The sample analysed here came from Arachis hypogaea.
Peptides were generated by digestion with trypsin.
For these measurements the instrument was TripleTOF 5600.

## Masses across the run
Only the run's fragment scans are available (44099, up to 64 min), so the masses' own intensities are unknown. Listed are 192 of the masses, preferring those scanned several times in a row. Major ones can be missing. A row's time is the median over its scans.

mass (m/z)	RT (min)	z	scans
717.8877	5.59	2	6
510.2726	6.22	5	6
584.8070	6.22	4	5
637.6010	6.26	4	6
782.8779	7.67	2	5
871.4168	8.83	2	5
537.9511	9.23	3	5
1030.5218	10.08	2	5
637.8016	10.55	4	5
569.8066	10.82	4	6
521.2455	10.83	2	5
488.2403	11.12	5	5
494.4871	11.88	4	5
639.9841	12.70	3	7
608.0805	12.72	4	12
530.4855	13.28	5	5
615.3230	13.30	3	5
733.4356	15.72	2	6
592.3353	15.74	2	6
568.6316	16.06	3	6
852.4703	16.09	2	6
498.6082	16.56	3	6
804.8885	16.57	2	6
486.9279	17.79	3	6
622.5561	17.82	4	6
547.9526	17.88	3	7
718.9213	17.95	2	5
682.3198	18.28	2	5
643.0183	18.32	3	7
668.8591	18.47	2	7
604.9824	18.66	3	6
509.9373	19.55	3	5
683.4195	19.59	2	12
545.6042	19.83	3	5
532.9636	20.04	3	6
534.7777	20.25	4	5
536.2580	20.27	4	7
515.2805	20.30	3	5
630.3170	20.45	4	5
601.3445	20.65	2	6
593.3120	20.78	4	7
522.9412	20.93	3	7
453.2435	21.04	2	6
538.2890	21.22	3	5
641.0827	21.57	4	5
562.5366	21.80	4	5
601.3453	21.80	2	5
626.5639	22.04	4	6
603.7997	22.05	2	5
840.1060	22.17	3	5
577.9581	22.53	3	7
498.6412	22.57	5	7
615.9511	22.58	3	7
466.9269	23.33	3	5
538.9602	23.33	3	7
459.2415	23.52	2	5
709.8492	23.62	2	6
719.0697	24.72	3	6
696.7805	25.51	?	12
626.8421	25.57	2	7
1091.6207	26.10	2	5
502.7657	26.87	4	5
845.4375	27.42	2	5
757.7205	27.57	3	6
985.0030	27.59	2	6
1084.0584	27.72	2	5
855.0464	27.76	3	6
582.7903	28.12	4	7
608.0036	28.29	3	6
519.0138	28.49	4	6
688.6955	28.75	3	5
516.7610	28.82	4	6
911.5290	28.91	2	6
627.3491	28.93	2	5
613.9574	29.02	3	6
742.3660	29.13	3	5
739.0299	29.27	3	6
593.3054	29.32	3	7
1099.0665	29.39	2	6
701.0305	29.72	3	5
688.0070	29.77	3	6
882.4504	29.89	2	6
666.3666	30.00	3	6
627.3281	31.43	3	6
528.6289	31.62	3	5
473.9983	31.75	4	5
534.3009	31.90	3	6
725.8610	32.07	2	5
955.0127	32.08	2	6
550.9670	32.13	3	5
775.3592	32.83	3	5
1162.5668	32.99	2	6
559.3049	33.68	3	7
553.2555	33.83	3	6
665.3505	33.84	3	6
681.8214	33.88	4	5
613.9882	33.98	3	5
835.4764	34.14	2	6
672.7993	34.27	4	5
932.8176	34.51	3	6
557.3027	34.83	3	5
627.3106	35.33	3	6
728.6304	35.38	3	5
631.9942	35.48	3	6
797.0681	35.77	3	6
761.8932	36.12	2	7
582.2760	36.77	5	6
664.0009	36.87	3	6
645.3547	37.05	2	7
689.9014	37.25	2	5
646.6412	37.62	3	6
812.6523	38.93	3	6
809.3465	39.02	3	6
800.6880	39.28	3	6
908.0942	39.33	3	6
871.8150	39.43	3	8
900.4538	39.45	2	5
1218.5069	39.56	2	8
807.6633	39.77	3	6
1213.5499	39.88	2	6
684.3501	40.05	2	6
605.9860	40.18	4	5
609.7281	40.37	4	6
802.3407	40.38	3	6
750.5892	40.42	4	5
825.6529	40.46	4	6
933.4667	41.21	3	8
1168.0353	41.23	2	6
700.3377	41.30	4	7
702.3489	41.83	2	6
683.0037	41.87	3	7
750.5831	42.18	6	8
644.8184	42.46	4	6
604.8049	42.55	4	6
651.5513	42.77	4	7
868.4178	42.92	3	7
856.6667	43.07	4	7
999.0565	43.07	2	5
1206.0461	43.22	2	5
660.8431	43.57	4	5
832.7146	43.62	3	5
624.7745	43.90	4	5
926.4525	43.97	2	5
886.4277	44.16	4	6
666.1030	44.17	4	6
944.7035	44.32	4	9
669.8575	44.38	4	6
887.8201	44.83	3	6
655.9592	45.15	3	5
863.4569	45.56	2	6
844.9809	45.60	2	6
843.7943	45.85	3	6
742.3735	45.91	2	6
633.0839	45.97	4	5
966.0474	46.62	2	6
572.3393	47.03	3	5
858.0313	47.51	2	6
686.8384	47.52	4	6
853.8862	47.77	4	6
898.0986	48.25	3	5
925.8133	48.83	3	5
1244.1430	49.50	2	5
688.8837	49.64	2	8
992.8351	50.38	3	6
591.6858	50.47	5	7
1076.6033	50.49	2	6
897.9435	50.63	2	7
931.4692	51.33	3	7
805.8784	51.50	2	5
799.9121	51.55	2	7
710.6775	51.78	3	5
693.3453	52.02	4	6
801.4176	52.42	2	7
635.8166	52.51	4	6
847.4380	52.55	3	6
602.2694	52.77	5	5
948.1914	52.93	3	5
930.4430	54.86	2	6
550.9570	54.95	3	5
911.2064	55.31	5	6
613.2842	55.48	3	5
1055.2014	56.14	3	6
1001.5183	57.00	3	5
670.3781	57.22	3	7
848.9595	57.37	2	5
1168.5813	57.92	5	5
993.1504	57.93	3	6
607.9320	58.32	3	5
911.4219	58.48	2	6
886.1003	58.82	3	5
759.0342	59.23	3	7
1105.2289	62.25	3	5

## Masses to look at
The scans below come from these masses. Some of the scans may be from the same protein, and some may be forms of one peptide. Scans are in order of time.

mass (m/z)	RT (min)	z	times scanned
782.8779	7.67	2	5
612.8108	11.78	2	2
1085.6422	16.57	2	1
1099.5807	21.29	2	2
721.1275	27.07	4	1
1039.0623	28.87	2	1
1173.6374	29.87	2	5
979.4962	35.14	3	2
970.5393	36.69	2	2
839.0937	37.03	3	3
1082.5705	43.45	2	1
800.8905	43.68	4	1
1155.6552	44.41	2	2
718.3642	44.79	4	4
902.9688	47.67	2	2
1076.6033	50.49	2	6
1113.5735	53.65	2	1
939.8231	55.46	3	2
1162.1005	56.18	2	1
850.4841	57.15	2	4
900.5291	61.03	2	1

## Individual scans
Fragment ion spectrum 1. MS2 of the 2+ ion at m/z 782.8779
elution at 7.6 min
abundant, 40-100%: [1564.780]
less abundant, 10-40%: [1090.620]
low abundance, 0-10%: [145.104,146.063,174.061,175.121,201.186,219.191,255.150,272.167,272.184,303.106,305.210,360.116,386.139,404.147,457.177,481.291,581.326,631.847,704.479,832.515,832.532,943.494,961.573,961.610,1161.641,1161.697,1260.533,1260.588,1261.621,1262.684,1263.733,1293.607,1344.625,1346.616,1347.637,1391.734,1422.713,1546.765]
Peak annotations: {"a1": 146.063, "b1": 174.061, "y1": 175.121, "y2-NH3": 255.150, "y2": 272.167, "b2": 303.106, "cleaved tag": 305.210, "b3-H2O": 386.139, "b3": 404.147, "b4-H2O": 457.177, "y5++": 481.291, "y7++": 581.326, "y8++": 631.847, "y3": 704.479, "y4": 832.532, "y5": 961.573, "y6": 1090.620, "y7": 1161.641, "y8": 1262.684, "b8": 1293.607, "y9": 1391.734}
Peptide candidates:
1) (ac)-METAEEQK(itraq8)PR | 99%

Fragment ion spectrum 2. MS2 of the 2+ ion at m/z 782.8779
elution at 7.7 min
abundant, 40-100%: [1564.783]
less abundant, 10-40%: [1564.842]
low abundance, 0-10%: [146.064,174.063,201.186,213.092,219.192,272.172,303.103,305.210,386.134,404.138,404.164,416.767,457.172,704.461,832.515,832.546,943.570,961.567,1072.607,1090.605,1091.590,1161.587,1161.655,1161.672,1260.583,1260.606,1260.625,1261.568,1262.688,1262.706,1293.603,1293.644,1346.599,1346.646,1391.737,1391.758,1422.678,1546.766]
The same precursor as scan 1 and at about the same time. Shared peaks include scan 1's b2, y2, y4, y5, y6, y7, y8 and y9.
Peak annotations: {"a1": 146.064, "y2": 272.172, "b2": 303.103, "b3-H2O": 386.134, "b4-H2O": 457.172, "y3": 704.461, "y4": 832.546, "y5-H2O": 943.570, "y5": 961.567, "y6-H2O": 1072.607, "y6": 1090.605, "y7": 1161.655, "y8": 1262.706, "b8": 1293.644, "y9": 1391.737}
Peptide candidates:
1) (ac)-METAEEQK(itraq8)PR | 99%

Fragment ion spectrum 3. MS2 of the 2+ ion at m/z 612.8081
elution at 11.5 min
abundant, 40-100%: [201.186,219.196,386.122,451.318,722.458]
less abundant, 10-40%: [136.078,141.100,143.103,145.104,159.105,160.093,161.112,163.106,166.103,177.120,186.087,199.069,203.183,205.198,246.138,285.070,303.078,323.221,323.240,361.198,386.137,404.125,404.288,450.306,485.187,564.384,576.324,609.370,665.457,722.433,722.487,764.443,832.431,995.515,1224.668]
Peak annotations: nothing assigned
Peptide candidates: none found

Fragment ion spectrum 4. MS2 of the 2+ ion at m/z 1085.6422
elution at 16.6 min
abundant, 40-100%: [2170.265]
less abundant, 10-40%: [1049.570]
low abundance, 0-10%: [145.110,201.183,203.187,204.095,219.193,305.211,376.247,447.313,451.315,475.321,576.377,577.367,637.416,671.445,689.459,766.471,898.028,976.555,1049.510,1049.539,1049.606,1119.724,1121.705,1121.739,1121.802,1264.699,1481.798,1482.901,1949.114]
Peak annotations: {"cleaved tag": 305.211, "b1": 376.247, "y1": 451.315, "b2": 475.321, "b3": 576.377, "b4-H2O": 671.445, "b4": 689.459, "y10++": 898.028, "y6": 1049.570, "b5": 1121.739}
Peptide candidates:
1) (itraq8)-AVTLK(itraq8)PGEEWK(itraq8) | 99%

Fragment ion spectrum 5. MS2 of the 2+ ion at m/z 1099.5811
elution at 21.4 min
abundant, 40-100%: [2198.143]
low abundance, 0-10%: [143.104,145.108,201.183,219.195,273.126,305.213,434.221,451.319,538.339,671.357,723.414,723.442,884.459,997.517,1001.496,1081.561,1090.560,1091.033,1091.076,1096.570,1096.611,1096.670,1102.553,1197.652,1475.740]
Peak annotations: {"cleaved tag": 305.213, "b8-NH3++": 434.221, "y1": 451.319, "b6": 671.357, "y4": 723.442, "b8": 884.459, "prec-NH3++": 1091.076, "b10": 1096.611, "y7": 1102.553, "b11": 1197.652, "b13": 1475.740}
Peptide candidates:
1) RDGQTLNVLVTYDANSK(itraq8) | 90%

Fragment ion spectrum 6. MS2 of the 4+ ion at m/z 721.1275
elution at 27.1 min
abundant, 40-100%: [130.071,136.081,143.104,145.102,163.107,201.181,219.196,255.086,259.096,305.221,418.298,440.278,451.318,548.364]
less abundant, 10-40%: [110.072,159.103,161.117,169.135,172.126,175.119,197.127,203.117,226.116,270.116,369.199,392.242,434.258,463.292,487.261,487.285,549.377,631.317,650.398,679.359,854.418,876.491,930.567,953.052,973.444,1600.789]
Peak annotations: nothing assigned
Peptide candidates: unidentified

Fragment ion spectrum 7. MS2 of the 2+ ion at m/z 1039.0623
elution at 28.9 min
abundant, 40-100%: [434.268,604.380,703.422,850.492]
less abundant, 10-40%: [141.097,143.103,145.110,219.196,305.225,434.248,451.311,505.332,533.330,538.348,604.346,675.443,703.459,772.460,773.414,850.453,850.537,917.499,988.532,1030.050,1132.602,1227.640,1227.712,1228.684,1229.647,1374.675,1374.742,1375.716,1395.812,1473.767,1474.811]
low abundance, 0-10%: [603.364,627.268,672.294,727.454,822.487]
Peak annotations: {"b1": 434.248, "y1": 451.311, "a2": 505.332, "b2": 533.330, "y2": 538.348, "b3": 604.346, "b4": 703.422, "y4": 772.460, "b5": 850.492, "y6": 988.532, "prec-H2O++": 1030.050, "y9": 1227.640, "y10": 1374.742, "y11": 1473.767}
Peptide candidates:
1) (itraq8)-EVAVFPAASESFSK(itraq8) | 99%

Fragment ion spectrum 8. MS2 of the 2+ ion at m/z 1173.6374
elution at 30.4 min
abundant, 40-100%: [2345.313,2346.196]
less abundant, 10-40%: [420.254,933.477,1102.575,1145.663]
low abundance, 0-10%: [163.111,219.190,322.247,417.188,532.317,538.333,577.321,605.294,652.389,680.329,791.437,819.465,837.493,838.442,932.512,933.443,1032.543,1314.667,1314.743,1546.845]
Peak annotations: {"a3": 577.321, "y3": 652.389, "b5": 819.465, "y5": 838.442, "b6": 933.477, "b7": 1032.543, "y7": 1102.575, "b8": 1145.663, "y9": 1314.743}
Peptide candidates:
1) (itraq8)-DGQTLNVLVTYDANSK(itraq8) | 85%
2) something unlisted | 15%

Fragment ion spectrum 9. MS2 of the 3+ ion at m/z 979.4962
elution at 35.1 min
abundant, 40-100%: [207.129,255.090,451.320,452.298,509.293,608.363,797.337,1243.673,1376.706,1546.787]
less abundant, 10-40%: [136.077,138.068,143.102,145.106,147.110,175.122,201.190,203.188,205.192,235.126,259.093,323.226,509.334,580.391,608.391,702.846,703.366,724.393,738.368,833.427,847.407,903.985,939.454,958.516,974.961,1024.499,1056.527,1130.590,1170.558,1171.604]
Peak annotations: {"imm Y": 136.077, "y1": 451.320, "b2": 509.293, "b3": 608.363, "b11++": 702.846, "b12++": 738.368, "b14++": 847.407, "b15++": 903.985, "y5": 958.516, "b18-H2O++": 1024.499, "b7": 1056.527, "y7": 1130.590, "y8": 1243.673, "b13": 1546.787}
Peptide candidates:
1) (itraq8)-FGVPMGYGGPHAAFLATSQEYK(itraq8) | 90%

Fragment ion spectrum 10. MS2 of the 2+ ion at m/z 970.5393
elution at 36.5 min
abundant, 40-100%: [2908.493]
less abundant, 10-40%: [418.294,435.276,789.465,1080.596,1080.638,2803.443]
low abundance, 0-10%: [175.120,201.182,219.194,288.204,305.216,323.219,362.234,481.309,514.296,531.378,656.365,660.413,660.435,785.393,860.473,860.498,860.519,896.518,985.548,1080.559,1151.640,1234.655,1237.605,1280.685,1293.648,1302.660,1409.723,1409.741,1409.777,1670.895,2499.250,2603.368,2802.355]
Peak annotations: {"y1": 175.120, "y2": 288.204, "b1": 418.294, "y4": 514.296, "b2": 531.378, "b3": 660.413, "b4": 789.465, "b5": 860.498, "y8": 896.518, "y10": 1080.596, "y11": 1151.640, "y12": 1280.685, "y13": 1409.723}
Peptide candidates:
1) (itraq8)-LLEEAPSPALTPELR | 99%

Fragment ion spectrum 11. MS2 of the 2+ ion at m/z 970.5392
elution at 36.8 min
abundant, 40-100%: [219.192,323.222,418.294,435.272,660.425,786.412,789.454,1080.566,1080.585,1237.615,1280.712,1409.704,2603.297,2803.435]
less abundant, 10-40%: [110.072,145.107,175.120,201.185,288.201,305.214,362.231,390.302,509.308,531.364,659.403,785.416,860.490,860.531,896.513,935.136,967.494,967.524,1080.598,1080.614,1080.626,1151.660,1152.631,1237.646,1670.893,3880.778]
The same precursor as scan 10 and at about the same time. Shared peaks include that scan's b4, b5, y1, y2, y8, y10, y11 and y13.
Peak annotations: {"y1": 175.120, "y2": 288.201, "a1": 390.302, "b1": 418.294, "b3": 660.425, "b4": 789.454, "b5": 860.490, "y8": 896.513, "y10": 1080.598, "y11": 1151.660, "y13": 1409.704}
Peptide candidates:
1) (itraq8)-LLEEAPSPALTPELR | 99%

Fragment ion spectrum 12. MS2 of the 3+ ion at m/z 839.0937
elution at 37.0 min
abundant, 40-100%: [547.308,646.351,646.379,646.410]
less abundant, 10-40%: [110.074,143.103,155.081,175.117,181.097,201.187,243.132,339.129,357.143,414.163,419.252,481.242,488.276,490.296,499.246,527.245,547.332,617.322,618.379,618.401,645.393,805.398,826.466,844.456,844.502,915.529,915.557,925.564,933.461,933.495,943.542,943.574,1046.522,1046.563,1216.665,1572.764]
Peak annotations: {"internal PG": 155.081, "y1": 175.117, "b1": 419.252, "y4": 488.276, "b2": 490.296, "internal PGSDGL": 527.245, "b3": 547.308, "y5": 617.322, "a4": 618.379, "b4": 646.379, "y7": 805.398, "b6-H2O": 826.466, "y8": 933.461, "b7": 943.542, "y9": 1046.522, "y11": 1216.665, "y15": 1572.764}
Peptide candidates:
1) (itraq8)-NAGVPTVPGSDGLLQSTEEAIR | 99%

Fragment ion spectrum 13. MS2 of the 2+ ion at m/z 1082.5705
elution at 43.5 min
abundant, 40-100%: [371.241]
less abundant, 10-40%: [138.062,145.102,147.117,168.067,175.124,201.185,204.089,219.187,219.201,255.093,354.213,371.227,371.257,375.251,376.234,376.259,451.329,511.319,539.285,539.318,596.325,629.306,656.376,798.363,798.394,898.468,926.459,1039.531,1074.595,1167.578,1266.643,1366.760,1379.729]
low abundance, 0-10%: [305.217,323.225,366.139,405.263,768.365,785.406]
Peak annotations: {"y3-NH3": 354.213, "y3": 371.241, "a2": 511.319, "b2": 539.318, "b3": 596.325, "y6": 656.376, "y7": 785.406, "b5": 798.394, "b6": 926.459, "b7": 1039.531, "b8": 1167.578, "b9": 1266.643, "y12": 1366.760, "b10": 1379.729}
Peptide candidates:
1) (itraq8)-AYGSDQIQVLEGLDPVR | 99%

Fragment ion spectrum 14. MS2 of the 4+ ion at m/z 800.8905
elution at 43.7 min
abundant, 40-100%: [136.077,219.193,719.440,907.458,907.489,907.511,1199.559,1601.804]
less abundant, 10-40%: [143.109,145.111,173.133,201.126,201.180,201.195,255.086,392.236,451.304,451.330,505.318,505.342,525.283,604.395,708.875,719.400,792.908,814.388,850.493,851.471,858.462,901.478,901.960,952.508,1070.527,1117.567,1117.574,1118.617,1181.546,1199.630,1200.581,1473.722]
Peak annotations: {"imm Y": 136.077, "b3": 604.395, "y9++": 708.875, "y11-NH3++": 792.908, "y13++": 901.478, "b6": 907.489, "y6": 1117.574, "y11": 1601.804}
Peptide candidates:
1) (itraq8)-SLVDMGYEVTSIQGALDHEERDK(itraq8) | 90%

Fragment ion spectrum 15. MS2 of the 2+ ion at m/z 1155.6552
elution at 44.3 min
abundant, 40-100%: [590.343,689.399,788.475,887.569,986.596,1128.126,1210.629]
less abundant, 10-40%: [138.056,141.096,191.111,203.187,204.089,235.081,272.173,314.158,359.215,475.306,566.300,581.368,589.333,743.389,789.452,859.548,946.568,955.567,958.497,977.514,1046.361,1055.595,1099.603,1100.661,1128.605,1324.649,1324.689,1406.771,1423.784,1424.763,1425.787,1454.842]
Peak annotations: {"y2": 272.173, "b3": 590.343, "b5": 788.475, "b8": 1100.661, "y13": 1324.689, "y14-NH3": 1406.771, "y14": 1423.784, "b12": 1454.842}
Peptide candidates:
1) (itraq8)-GLDVVVVNPGTVMGPVISPR | 90%

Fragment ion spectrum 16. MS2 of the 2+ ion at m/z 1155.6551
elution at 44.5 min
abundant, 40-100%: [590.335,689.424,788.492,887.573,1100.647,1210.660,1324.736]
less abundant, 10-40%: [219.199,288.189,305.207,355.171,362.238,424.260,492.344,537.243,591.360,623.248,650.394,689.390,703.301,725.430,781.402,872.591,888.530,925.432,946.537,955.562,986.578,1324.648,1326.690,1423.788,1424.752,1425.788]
The same precursor as scan 15 and at about the same time. The peaks in common include scan 15's b3, b5, b8 and y14.
Peak annotations: {"b1": 362.238, "b3": 590.335, "y6-H2O": 650.394, "b4": 689.424, "y7": 725.430, "b5": 788.492, "b8": 1100.647, "y12": 1210.660, "y14": 1423.788}
Peptide candidates:
1) (itraq8)-GLDVVVVNPGTVMGPVISPR | 90%

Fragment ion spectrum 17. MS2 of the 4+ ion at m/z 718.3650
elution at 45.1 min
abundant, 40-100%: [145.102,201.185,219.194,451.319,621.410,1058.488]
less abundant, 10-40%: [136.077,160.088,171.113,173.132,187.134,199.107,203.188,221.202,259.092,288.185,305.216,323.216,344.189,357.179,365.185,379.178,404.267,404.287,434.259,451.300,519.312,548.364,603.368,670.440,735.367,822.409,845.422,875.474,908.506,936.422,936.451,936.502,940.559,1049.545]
Peak annotations: nothing assigned
Peptide candidates: not identified

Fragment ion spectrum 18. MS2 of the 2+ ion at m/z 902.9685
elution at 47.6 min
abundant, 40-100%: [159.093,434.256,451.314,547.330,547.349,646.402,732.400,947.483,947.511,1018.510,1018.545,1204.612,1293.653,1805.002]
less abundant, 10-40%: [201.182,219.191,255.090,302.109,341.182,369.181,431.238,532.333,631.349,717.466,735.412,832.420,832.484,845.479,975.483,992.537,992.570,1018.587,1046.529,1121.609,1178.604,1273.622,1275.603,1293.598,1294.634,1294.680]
Peak annotations: {"imm W": 159.093, "b2": 532.333, "y7": 975.483, "y8": 1046.529, "y10": 1273.622}
Peptide candidates:
1) (itraq8)-NLVQAWNQMLQR | 90%

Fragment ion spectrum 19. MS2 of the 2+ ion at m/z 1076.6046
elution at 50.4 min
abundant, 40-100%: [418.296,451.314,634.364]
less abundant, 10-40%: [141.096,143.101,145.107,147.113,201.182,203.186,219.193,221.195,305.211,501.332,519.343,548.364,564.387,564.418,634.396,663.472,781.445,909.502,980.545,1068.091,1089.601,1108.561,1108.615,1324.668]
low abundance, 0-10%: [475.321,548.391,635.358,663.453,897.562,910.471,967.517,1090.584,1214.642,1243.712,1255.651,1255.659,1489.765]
Peak annotations: {"cleaved tag": 305.211, "b1": 418.296, "y1": 451.314, "b2-H2O": 501.332, "b2": 519.343, "b3": 634.364, "y3": 663.472, "b4": 781.445, "y5": 897.562, "b5": 909.502, "b6": 980.545, "prec-NH3++": 1068.091, "b7-H2O": 1090.584, "b7": 1108.615, "y8": 1243.712, "b8": 1255.659, "b9-H2O": 1324.668, "b10": 1489.765}
Peptide candidates:
1) (itraq8)-LTN(deam)FQAQFSFVIK(itraq8) | 99%

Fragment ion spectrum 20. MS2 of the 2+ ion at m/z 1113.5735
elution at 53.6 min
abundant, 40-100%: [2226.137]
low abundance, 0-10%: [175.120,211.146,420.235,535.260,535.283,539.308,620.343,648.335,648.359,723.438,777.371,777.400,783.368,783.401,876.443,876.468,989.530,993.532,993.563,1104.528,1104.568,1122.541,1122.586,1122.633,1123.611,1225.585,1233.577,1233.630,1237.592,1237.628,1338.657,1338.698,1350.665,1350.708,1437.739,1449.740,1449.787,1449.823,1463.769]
Peak annotations: {"y1": 175.120, "b1": 420.235, "b2": 535.260, "y5": 620.343, "b3": 648.359, "b4": 777.400, "y6": 783.401, "b5": 876.468, "b6": 989.530, "y8": 993.563, "b7": 1104.568, "y9": 1122.586, "b8": 1233.630, "y10": 1237.628, "y11": 1350.708, "y12": 1449.787}
Peptide candidates:
1) (itraq8)-DDIEVLDEPLYANFLR | 99%

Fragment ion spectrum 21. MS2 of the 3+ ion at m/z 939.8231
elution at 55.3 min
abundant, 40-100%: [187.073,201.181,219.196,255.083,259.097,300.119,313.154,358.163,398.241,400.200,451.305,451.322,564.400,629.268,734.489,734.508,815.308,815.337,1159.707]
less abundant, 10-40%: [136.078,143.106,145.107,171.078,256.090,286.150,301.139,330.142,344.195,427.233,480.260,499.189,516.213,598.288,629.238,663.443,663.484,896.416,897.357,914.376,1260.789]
Peak annotations: {"b2": 171.078, "b3": 300.119, "internal PTN": 313.154, "internal SQN": 330.142, "internal NIAV": 398.241, "internal NWV": 400.200, "y1": 451.322, "y2": 564.400, "y4": 734.508, "b7": 815.337, "b8-NH3": 897.357, "y9": 1260.789}
Peptide candidates:
1) (ac)-AGESQNWVLMVTAQTPTNIAVIK(itraq8) | 90%

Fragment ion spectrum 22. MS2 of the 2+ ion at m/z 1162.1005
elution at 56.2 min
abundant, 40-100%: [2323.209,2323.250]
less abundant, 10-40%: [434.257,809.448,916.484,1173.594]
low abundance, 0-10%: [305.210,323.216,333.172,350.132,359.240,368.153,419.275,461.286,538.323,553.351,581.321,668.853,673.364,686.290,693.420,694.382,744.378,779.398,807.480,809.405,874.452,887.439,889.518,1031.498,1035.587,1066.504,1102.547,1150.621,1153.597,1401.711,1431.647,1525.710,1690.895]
Peak annotations: {"cleaved tag": 305.210, "y3": 359.240, "b1": 434.257, "b2": 581.321, "y6": 673.364, "b4": 809.448, "y9": 916.484, "y10": 1031.498, "b6": 1035.587, "y11": 1102.547, "b7": 1150.621, "prec-NH3++": 1153.597, "y12": 1173.594, "y14": 1401.711, "prec": 2323.209}
Peptide candidates:
1) (itraq8)-EFLDLIDAADATAQGEIAR | 99%

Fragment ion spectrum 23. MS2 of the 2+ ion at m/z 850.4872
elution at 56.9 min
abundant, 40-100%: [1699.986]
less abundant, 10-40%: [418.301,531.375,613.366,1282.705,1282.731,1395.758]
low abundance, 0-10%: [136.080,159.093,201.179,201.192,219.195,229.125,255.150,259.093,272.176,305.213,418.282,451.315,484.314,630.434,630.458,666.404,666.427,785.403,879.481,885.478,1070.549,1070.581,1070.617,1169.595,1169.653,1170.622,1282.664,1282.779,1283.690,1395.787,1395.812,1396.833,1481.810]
Peak annotations: {"imm W": 159.093, "y2-NH3": 255.150, "y2": 272.176, "cleaved tag": 305.213, "b1": 418.301, "b2": 531.375, "y5": 613.366, "b3": 630.458, "y7": 785.403, "y9": 1070.549, "y10": 1169.653, "y11": 1282.705}
Peptide candidates:
1) (itraq8)-ILVWVGDEIVPR | 99%

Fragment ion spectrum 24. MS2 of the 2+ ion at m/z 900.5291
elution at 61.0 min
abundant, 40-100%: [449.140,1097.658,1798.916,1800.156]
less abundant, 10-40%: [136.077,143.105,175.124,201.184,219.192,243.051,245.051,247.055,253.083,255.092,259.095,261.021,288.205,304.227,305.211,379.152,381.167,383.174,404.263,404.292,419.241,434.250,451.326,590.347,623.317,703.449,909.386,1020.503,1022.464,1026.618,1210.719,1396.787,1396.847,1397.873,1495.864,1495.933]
Peak annotations: {"y2": 288.205, "b3": 703.449, "y10": 1026.618, "y11": 1097.658, "y13": 1396.847}
Peptide candidates:
1) (itraq8)-VWIAAGDIILVGLR | 90%

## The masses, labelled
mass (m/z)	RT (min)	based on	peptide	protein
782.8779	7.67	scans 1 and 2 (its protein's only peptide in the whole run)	(ac)-METAEEQK(itraq8)PR	Thioredoxin domain-containing protein (A0A445BAY6) (rests on one peptide)
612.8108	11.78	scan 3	unassigned	-
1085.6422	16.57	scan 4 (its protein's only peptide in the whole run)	(itraq8)-AVTLK(itraq8)PGEEWK(itraq8)	glucose-6-phosphate 1-epimerase (A0A444ZI52) (rests on one peptide)
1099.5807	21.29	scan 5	RDGQTLNVLVTYDANSK(itraq8)	Legume lectin domain-containing protein (A0A445BCR7)
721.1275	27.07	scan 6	unassigned	-
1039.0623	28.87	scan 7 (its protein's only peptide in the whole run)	(itraq8)-EVAVFPAASESFSK(itraq8)	hydroxymethylglutaryl-CoA lyase (A0A445DBS4) (rests on one peptide)
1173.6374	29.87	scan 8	(itraq8)-DGQTLNVLVTYDANSK(itraq8)	Legume lectin domain-containing protein (A0A445BCR7)
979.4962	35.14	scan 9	(itraq8)-FGVPMGYGGPHAAFLATSQEYK(itraq8)	Glycine cleavage system P protein (A0A444YVR3)
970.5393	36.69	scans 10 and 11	(itraq8)-LLEEAPSPALTPELR	biotin carboxylase (A0A445DVB4)
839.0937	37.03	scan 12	(itraq8)-NAGVPTVPGSDGLLQSTEEAIR	biotin carboxylase (A0A445DVB4)
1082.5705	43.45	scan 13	(itraq8)-AYGSDQIQVLEGLDPVR	DNA gyrase subunit B (A0A445CM04)
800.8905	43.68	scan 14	(itraq8)-SLVDMGYEVTSIQGALDHEERDK(itraq8)	RNA helicase (A0A445E6Z9)
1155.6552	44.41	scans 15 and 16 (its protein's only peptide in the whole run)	(itraq8)-GLDVVVVNPGTVMGPVISPR	NAD-dependent epimerase/dehydratase domain-containing protein (A0A444YB57) (rests on one peptide)
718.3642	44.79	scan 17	unassigned	-
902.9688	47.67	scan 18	(itraq8)-NLVQAWNQMLQR	Uncharacterized protein (A0A444YJA2)
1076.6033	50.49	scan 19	(itraq8)-LTN(deam)FQAQFSFVIK(itraq8)	Legume lectin domain-containing protein (A0A445BCR7)
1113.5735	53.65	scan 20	(itraq8)-DDIEVLDEPLYANFLR	FAM86 N-terminal domain-containing protein (A0A445CNL7)
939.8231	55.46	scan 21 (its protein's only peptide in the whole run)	(ac)-AGESQNWVLMVTAQTPTNIAVIK(itraq8)	diphosphomevalonate decarboxylase (A0A444XUN0) (rests on one peptide)
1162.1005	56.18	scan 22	(itraq8)-EFLDLIDAADATAQGEIAR	Uncharacterized protein (A0A444YJA2)
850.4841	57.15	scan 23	(itraq8)-ILVWVGDEIVPR	FAM86 N-terminal domain-containing protein (A0A445CNL7)
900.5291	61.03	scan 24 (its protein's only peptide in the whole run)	(itraq8)-VWIAAGDIILVGLR	Eukaryotic translation initiation factor 4C (A0A445CP78) (rests on one peptide)

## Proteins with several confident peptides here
- Scans 5, 8 and 19: 3 peptides of Legume lectin domain-containing protein (Ahy_A09g041438, A0A445BCR7). These scans cover residues 95-107 and 194-210 of its 281 residues.
- Scans 10, 11 and 12: 2 peptides of biotin carboxylase (Ahy_A03g013369, A0A445DVB4). These scans cover residues 292-313 and 405-419 of its 637 residues.
- Scans 18 and 22: 2 peptides of Uncharacterized protein (Ahy_B06g080848, A0A444YJA2). These scans cover residues 1018-1036 and 1129-1140 of its 1353 residues.
- Scans 20 and 23: 2 peptides of FAM86 N-terminal domain-containing protein (Ahy_A06g027425, A0A445CNL7). These scans cover residues 454-469 and 689-700 of its 976 residues.